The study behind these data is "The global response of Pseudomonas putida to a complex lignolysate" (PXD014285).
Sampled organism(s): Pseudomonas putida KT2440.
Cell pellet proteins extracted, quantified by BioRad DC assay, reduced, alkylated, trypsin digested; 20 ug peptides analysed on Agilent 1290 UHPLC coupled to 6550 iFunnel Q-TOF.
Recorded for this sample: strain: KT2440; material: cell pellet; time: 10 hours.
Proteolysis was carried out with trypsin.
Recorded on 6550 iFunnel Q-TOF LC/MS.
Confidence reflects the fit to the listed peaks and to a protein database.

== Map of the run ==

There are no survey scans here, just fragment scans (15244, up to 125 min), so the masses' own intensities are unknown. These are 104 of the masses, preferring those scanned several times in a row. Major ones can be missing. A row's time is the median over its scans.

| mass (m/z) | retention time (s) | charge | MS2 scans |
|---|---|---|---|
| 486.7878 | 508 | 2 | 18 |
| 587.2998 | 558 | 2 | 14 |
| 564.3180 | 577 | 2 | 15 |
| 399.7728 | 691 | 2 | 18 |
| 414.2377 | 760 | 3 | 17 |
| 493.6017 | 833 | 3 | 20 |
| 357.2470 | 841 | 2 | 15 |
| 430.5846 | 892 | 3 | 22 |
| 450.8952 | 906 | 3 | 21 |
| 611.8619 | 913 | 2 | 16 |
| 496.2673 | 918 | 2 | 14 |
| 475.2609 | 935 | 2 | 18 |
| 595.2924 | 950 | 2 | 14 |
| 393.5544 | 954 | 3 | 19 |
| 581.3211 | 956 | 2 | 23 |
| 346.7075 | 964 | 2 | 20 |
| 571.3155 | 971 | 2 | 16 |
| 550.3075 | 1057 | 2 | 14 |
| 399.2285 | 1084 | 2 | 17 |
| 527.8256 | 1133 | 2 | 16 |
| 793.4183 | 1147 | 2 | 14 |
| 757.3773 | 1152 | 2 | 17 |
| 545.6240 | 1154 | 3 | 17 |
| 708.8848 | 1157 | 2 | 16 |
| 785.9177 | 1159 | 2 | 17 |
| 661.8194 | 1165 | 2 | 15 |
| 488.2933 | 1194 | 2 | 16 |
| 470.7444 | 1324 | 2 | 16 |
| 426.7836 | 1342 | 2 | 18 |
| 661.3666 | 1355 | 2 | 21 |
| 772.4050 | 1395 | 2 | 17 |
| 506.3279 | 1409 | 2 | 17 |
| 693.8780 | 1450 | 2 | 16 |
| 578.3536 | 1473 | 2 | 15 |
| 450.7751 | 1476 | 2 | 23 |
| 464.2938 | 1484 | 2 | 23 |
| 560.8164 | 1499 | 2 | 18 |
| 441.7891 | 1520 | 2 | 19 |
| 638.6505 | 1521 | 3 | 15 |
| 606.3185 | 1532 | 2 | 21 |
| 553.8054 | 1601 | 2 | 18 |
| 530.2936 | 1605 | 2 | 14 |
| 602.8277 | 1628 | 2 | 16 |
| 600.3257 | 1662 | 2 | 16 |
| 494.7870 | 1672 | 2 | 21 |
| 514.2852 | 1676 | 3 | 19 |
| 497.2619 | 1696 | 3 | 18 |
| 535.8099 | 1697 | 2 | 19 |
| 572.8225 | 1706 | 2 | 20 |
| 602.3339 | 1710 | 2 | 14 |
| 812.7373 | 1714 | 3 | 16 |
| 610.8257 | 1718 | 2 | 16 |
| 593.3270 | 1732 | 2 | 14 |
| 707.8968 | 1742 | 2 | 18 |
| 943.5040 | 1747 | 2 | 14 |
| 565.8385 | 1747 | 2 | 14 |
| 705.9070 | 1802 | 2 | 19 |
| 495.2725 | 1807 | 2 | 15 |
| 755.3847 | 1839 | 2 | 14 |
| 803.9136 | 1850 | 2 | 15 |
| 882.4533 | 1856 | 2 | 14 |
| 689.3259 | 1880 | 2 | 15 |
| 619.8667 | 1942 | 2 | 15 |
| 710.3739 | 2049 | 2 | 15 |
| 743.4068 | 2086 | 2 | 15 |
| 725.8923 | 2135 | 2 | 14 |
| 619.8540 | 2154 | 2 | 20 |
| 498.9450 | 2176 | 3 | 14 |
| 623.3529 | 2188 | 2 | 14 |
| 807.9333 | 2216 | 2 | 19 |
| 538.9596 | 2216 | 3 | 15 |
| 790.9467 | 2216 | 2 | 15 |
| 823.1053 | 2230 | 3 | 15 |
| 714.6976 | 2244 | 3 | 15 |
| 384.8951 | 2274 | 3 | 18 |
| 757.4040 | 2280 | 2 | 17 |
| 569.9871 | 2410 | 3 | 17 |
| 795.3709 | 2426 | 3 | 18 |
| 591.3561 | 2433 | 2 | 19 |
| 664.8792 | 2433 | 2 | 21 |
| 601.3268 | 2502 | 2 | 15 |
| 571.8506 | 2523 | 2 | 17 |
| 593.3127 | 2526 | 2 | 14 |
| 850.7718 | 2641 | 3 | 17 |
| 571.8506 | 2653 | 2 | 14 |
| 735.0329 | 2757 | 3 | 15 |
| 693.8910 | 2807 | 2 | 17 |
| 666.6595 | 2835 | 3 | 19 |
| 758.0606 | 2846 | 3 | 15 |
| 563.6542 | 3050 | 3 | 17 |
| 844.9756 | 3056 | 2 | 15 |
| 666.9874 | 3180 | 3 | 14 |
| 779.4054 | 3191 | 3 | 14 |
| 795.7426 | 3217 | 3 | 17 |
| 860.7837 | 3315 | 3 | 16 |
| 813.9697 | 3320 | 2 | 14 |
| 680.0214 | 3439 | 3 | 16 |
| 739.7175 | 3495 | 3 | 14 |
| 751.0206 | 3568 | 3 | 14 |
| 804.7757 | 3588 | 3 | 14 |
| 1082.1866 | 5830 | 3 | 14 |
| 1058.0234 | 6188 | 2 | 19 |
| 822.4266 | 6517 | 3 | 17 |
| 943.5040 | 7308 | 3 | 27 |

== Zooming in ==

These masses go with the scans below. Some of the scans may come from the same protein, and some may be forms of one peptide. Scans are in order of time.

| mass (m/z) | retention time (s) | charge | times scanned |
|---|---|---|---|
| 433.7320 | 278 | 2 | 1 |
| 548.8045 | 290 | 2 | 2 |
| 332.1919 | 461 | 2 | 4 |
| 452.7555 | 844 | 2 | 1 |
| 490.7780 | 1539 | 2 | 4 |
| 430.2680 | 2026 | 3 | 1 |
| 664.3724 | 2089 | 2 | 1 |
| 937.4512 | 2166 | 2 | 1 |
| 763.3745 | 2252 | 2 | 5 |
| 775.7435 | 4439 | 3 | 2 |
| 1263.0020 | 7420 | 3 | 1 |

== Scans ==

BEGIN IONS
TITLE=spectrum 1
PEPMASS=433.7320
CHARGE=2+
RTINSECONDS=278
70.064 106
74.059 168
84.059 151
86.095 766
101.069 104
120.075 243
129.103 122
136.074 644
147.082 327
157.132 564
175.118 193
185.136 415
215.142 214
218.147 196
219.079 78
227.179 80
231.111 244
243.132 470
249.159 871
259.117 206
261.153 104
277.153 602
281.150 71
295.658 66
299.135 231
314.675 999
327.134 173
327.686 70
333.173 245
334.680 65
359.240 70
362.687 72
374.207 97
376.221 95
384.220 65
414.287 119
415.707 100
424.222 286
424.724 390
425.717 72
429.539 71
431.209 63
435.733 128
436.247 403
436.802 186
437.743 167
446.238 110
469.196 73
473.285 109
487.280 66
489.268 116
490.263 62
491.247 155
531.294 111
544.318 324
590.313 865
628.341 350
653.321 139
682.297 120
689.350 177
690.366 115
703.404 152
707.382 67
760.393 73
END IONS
Shortlist: {"YLVTENK": 0.85}
Source protein: Helicase HerA central domain-containing protein (PP_4448, Q88EL4)
Ion assignments: 261.153 (y2) | 491.247 (y4) | 590.313 (y5) | 295.658 (y5 2+) | 703.404 (y6) | 277.153 (b2) | 376.221 (b3) | 129.103 (y1-H2O) | 249.159 (a2) | 424.724 (p-H2O 2+) | 74.059 (imm T) | 86.095 (imm L/I) | 136.074 (imm Y)

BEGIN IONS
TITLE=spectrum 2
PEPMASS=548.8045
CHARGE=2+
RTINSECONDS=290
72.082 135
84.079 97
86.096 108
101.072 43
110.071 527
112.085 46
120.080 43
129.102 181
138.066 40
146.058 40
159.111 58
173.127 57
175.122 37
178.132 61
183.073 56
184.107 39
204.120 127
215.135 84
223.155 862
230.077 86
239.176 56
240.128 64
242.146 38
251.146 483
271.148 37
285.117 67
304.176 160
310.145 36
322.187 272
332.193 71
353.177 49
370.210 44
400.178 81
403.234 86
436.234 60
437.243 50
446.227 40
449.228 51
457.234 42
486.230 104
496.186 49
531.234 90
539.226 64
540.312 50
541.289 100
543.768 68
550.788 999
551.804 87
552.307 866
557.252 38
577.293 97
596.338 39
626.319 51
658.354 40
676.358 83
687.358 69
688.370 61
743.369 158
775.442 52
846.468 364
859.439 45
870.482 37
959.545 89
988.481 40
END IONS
Shortlist: {"HIAVVGSTGAGK": 0.99}
Source protein: Helicase HerA central domain-containing protein (PP_4448, Q88EL4)
Ion assignments: 332.193 (y4) | 577.293 (y7) | 676.358 (y8) | 775.442 (y9) | 846.468 (y10) | 959.545 (y11) | 251.146 (b2) | 322.187 (b3) | 129.102 (y1-H2O) | 658.354 (y8-H2O) | 304.176 (b3-H2O) | 223.155 (a2) | 72.082 (imm V) | 84.079 (imm K-NH3) | 86.096 (imm L/I) | 110.071 (imm H)

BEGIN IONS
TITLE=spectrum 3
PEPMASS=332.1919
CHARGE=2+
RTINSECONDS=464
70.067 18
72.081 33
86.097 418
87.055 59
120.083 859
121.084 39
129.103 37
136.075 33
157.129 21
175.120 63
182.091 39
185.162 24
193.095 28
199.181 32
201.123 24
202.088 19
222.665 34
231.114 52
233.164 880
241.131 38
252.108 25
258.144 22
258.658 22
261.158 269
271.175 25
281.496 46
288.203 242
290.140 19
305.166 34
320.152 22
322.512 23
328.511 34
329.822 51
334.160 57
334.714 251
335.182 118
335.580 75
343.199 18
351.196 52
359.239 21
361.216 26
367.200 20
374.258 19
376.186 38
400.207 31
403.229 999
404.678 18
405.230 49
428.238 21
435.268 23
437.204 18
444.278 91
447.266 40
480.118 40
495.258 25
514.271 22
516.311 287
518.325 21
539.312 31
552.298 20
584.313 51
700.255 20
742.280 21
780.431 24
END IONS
Shortlist: no confident match

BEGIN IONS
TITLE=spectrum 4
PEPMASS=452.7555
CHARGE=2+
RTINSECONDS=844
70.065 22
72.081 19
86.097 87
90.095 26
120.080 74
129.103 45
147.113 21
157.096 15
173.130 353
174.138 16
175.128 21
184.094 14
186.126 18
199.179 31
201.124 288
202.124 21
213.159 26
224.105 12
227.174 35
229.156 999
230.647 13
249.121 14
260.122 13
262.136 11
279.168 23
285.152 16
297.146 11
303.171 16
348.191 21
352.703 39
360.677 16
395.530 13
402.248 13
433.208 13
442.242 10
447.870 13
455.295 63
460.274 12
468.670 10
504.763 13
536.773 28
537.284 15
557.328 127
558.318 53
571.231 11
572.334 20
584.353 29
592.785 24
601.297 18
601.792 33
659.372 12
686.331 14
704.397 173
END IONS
Shortlist: {"SIFPVVDK": 0.98}
Source protein: DNA-binding stress protein (dps, Q88NJ7)
Ion assignments: 147.113 (y1) | 262.136 (y2) | 460.274 (y4) | 557.328 (y5) | 279.168 (y5 2+) | 704.397 (y6) | 352.703 (y6 2+) | 201.124 (b2) | 348.191 (b3) | 129.103 (y1-H2O) | 173.130 (a2) | 70.065 (imm P) | 72.081 (imm V) | 86.097 (imm L/I) | 120.080 (imm F)

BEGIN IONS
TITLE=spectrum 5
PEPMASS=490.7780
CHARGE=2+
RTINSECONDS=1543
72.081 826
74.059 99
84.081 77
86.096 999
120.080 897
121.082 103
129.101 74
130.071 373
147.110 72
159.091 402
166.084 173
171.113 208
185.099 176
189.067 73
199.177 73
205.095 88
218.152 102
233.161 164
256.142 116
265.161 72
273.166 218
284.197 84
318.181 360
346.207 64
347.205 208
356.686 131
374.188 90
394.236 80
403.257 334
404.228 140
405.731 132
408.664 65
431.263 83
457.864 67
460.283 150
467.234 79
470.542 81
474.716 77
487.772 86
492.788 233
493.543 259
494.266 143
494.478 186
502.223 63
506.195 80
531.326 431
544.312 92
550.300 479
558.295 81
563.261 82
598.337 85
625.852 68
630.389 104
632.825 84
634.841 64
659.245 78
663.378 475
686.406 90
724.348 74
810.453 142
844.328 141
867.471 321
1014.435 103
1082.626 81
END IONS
Shortlist: {"LGFLFGAGAK": 0.99}
Source protein: Helicase HerA central domain-containing protein (PP_4448, Q88EL4)
Ion assignments: 147.110 (y1) | 218.152 (y2) | 346.207 (y4) | 550.300 (y6) | 663.378 (y7) | 810.453 (y8) | 405.731 (y8 2+) | 867.471 (y9) | 171.113 (b2) | 318.181 (b3) | 431.263 (b4) | 129.101 (y1-H2O) | 84.081 (imm K-NH3) | 86.096 (imm L/I) | 120.080 (imm F) | 121.082 (imm F isotope)

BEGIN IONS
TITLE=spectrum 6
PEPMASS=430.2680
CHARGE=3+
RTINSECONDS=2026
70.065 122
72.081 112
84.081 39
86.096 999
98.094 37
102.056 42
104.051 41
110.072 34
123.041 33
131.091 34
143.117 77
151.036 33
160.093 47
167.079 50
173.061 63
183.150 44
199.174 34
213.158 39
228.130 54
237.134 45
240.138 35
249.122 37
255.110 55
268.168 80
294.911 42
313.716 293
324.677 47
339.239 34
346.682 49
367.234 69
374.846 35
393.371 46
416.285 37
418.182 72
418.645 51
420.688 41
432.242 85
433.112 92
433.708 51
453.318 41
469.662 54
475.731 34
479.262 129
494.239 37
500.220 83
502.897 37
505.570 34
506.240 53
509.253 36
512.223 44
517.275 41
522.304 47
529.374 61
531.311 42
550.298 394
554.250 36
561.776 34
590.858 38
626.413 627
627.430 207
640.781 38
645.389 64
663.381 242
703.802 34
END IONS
Shortlist: {"HVIEALPLGVIK": 0.99}
Source protein: Helicase HerA central domain-containing protein (PP_4448, Q88EL4)
Ion assignments: 416.285 (y4) | 529.374 (y5) | 626.413 (y6) | 313.716 (y6 2+) | 237.134 (b2) | 479.262 (b4) | 240.138 (b4 2+) | 550.298 (b5) | 663.381 (b6) | 522.304 (a5) | 213.158 (internal-VI) | 268.168 (internal-PLG) | 367.234 (internal-PLGV) | 70.065 (imm P) | 72.081 (imm V) | 84.081 (imm K-NH3) | 86.096 (imm L/I) | 102.056 (imm E) | 110.072 (imm H)

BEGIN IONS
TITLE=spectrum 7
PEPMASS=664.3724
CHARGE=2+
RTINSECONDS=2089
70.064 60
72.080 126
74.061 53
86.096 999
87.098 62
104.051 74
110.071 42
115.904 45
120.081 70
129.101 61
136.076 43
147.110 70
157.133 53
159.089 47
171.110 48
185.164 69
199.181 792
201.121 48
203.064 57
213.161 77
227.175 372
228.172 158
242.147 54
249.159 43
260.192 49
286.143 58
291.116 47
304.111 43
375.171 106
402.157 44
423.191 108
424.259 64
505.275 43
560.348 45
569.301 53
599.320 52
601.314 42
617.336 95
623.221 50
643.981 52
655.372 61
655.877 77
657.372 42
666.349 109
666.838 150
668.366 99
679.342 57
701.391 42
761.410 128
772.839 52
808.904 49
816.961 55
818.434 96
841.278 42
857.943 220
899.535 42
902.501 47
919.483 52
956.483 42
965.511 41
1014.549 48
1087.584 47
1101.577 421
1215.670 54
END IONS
Shortlist: {"LLSDTYVLYLK": 0.55}
Source protein: DNA-binding stress protein (dps, Q88NJ7), if the peptide is right
Ion assignments: 260.192 (y2) | 1014.549 (y8) | 1101.577 (y9) | 227.175 (b2) | 129.101 (y1-H2O) | 599.320 (y10-NH3 2+) | 199.181 (a2) | 655.372 (p-H2O 2+) | 185.164 (internal-VL-CO) | 201.121 (internal-LS) | 203.064 (internal-SD) | 213.161 (internal-VL) | 304.111 (internal-SDT) | 72.080 (imm V) | 86.096 (imm L/I) | 136.076 (imm Y) | 87.098 (imm L/I isotope) | 655.877 (p-H2O 2+ isotope)

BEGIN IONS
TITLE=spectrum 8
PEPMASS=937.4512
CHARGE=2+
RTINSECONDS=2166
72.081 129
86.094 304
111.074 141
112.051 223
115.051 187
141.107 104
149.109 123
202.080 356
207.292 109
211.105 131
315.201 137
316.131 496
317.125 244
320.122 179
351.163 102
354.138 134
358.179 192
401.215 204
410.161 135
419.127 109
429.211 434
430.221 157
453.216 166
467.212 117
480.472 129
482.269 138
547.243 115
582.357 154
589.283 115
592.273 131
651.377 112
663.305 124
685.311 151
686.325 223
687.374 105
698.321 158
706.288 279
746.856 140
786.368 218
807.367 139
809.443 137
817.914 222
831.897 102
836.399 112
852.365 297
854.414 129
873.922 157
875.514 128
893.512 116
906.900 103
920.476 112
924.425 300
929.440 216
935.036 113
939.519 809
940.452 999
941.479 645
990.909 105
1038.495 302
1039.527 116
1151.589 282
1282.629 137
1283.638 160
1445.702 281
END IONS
Shortlist: {"NSNIYMINDGTYDLLK": 0.99}
Source protein: Helicase HerA central domain-containing protein (PP_4448, Q88EL4)
Ion assignments: 651.377 (y5) | 809.443 (y7) | 1038.495 (y9) | 1151.589 (y10) | 1282.629 (y11) | 1445.702 (y12) | 202.080 (b2) | 316.131 (b3) | 429.211 (b4) | 592.273 (b5) | 836.399 (b7) | 706.288 (b6-NH3) | 401.215 (a4) | 86.094 (imm L/I) | 1283.638 (y11 isotope)

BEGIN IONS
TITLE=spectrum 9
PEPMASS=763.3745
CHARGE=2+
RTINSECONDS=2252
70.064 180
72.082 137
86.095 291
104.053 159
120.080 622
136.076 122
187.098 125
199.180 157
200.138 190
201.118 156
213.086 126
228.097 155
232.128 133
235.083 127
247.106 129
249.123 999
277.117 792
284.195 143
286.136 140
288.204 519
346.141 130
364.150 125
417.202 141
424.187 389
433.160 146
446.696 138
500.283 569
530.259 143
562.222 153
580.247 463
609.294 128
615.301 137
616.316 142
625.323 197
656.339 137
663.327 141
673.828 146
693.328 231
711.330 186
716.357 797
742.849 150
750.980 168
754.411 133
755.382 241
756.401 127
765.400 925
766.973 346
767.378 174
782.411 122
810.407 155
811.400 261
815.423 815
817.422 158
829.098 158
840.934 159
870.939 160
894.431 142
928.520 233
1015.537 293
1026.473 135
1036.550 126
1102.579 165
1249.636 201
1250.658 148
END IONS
Shortlist: {"FEFSSLVTDPDIR": 0.99}
Source protein: Helicase HerA central domain-containing protein (PP_4448, Q88EL4)
Ion assignments: 288.204 (y2) | 500.283 (y4) | 615.301 (y5) | 716.357 (y6) | 815.423 (y7) | 928.520 (y8) | 1015.537 (y9) | 1102.579 (y10) | 1249.636 (y11) | 625.323 (y11 2+) | 277.117 (b2) | 424.187 (b3) | 711.330 (b6) | 810.407 (b7) | 1026.473 (b9) | 616.316 (y11-H2O 2+) | 580.247 (b5-H2O) | 693.328 (b6-H2O) | 249.123 (a2) | 782.411 (a7) | 213.086 (internal-DP) | 346.141 (internal-EFS-H2O) | 364.150 (internal-EFS) | 70.064 (imm P) | 72.082 (imm V) | 86.095 (imm L/I) | 120.080 (imm F)

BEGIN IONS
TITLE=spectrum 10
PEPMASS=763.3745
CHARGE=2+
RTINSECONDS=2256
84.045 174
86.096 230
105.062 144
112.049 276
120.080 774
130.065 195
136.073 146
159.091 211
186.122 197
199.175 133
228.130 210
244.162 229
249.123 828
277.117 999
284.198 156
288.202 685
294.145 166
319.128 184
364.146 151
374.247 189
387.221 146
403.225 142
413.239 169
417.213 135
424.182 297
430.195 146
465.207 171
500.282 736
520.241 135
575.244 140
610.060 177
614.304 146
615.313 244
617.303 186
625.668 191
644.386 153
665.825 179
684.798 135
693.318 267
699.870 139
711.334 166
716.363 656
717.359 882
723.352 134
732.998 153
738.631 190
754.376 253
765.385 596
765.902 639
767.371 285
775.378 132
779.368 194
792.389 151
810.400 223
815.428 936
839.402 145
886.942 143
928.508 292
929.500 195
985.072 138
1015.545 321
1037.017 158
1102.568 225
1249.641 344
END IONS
The same precursor as scan 9 and at about the same time. Shared peaks include scan 9's y4, y5, y6, y7, y8, y9, y10 and y11.
Shortlist: {"FEFSSLVTDPDIR": 0.99}
Source protein: Helicase HerA central domain-containing protein (PP_4448, Q88EL4)
Ion assignments: 288.202 (y2) | 403.225 (y3) | 500.282 (y4) | 615.313 (y5) | 716.363 (y6) | 815.428 (y7) | 928.508 (y8) | 1015.545 (y9) | 1102.568 (y10) | 1249.641 (y11) | 277.117 (b2) | 424.182 (b3) | 711.334 (b6) | 810.400 (b7) | 693.318 (b6-H2O) | 792.389 (b7-H2O) | 249.123 (a2) | 754.376 (p-H2O 2+) | 387.221 (internal-SSLV) | 84.045 (imm E-H2O) | 86.096 (imm L/I) | 120.080 (imm F)

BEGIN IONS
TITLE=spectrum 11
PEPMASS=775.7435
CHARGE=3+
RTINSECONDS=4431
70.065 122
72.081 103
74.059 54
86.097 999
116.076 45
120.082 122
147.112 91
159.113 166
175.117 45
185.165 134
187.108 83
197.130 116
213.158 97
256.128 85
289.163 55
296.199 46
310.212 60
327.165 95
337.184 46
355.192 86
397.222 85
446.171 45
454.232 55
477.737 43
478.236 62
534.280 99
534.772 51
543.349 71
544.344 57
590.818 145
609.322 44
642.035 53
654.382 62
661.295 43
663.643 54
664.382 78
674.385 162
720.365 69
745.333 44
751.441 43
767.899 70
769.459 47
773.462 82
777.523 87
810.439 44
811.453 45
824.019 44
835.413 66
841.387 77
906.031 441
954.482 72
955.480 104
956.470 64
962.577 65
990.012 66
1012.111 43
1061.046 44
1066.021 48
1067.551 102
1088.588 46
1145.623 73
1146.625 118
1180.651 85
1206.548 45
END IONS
Shortlist: {"MPNLGAGEALLIGDSLVMPSLVK": 0.90}
Source protein: Helicase HerA central domain-containing protein (PP_4448, Q88EL4)
Ion assignments: 147.112 (y1) | 74.059 (y1 2+) | 543.349 (y5) | 674.385 (y6) | 773.462 (y7) | 1088.588 (y10) | 1145.623 (y11) | 841.387 (b9) | 954.482 (b10) | 1067.551 (b11) | 1180.651 (b12) | 769.459 (y15-H2O 2+) | 70.065 (imm P) | 72.081 (imm V) | 86.097 (imm L/I)

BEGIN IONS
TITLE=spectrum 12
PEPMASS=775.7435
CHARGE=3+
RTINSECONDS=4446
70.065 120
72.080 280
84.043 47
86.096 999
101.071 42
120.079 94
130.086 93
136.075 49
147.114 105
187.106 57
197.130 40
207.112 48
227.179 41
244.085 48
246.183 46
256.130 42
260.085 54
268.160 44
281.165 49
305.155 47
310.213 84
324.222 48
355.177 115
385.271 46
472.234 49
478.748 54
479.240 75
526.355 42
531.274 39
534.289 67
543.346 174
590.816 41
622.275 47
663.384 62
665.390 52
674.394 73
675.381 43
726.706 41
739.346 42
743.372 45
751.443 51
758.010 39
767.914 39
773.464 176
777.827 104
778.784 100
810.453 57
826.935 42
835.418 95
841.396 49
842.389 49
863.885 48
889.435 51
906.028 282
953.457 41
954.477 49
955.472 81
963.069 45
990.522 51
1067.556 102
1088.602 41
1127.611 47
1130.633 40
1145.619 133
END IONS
Same precursor as scan 11 and at about the same time. Recurring here: that scan's b10, b11, y1, y5, y6, y7, y10 and y11.
Shortlist: {"MPNLGAGEALLIGDSLVMPSLVK": 0.90}
Source protein: Helicase HerA central domain-containing protein (PP_4448, Q88EL4)
Ion assignments: 147.114 (y1) | 246.183 (y2) | 543.346 (y5) | 674.394 (y6) | 773.464 (y7) | 1088.602 (y10) | 1145.619 (y11) | 841.396 (b9) | 954.477 (b10) | 1067.556 (b11) | 130.086 (y1-NH3) | 1127.611 (y11-H2O) | 227.179 (internal-LL) | 70.065 (imm P) | 72.080 (imm V) | 86.096 (imm L/I)

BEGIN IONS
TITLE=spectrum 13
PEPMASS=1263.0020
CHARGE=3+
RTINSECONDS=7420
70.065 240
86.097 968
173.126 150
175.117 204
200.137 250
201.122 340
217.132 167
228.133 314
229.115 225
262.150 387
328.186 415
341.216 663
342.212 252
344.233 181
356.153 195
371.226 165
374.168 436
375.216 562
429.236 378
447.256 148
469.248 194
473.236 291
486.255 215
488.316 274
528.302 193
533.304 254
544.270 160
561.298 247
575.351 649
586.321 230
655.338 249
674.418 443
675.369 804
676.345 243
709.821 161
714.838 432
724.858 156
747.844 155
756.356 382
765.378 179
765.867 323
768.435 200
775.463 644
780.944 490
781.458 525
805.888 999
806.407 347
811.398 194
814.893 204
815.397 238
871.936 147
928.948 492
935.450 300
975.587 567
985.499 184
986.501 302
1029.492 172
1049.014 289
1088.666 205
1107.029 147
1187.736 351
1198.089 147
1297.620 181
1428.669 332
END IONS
Shortlist: {"NLIGYNPEENANVTVLDLSGIPFEVLSITVSLISR": 0.90}
Source protein: Helicase HerA central domain-containing protein (PP_4448, Q88EL4)
Ion assignments: 175.117 (y1) | 262.150 (y2) | 488.316 (y4) | 575.351 (y5) | 674.418 (y6) | 775.463 (y7) | 975.587 (y9) | 1088.666 (y10) | 1187.736 (y11) | 780.944 (y14 2+) | 228.133 (b2) | 341.216 (b3) | 561.298 (b5) | 1428.669 (b13) | 544.270 (b5-NH3) | 200.137 (a2) | 533.304 (a5) | 328.186 (internal-VLD) | 371.226 (internal-LSGI) | 374.168 (internal-PFE) | 429.236 (internal-TVLD) | 447.256 (internal-LIGY) | 473.236 (internal-PFEV) | 586.321 (internal-PFEVL) | 70.065 (imm P) | 86.097 (imm L/I)

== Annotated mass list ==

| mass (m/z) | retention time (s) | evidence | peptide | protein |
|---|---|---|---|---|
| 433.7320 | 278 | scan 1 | YLVTENK | Helicase HerA central domain-containing protein (Q88EL4) |
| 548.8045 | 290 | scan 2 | HIAVVGSTGAGK | Helicase HerA central domain-containing protein (Q88EL4) |
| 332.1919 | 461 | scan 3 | not assigned | - |
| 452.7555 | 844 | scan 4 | SIFPVVDK | dps |
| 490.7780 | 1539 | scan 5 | LGFLFGAGAK | Helicase HerA central domain-containing protein (Q88EL4) |
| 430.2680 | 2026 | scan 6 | HVIEALPLGVIK | Helicase HerA central domain-containing protein (Q88EL4) |
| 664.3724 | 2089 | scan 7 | LLSDTYVLYLK (uncertain) | dps, if the peptide is right |
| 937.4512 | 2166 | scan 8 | NSNIYMINDGTYDLLK | Helicase HerA central domain-containing protein (Q88EL4) |
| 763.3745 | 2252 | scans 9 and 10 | FEFSSLVTDPDIR | Helicase HerA central domain-containing protein (Q88EL4) |
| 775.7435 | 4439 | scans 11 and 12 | MPNLGAGEALLIGDSLVMPSLVK | Helicase HerA central domain-containing protein (Q88EL4) |
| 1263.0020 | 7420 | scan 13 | NLIGYNPEENANVTVLDLSGIPFEVLSITVSLISR | Helicase HerA central domain-containing protein (Q88EL4) |

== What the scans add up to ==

- Scans 1, 2, 5, 6, 8, 9, 10, 11, 12 and 13: 8 peptides of Helicase HerA central domain-containing protein (PP_4448, Q88EL4). These scans cover residues 69-80, 120-132, 144-155, 237-243, 282-297, 359-368, 378-412 and 528-550 of its 587 residues.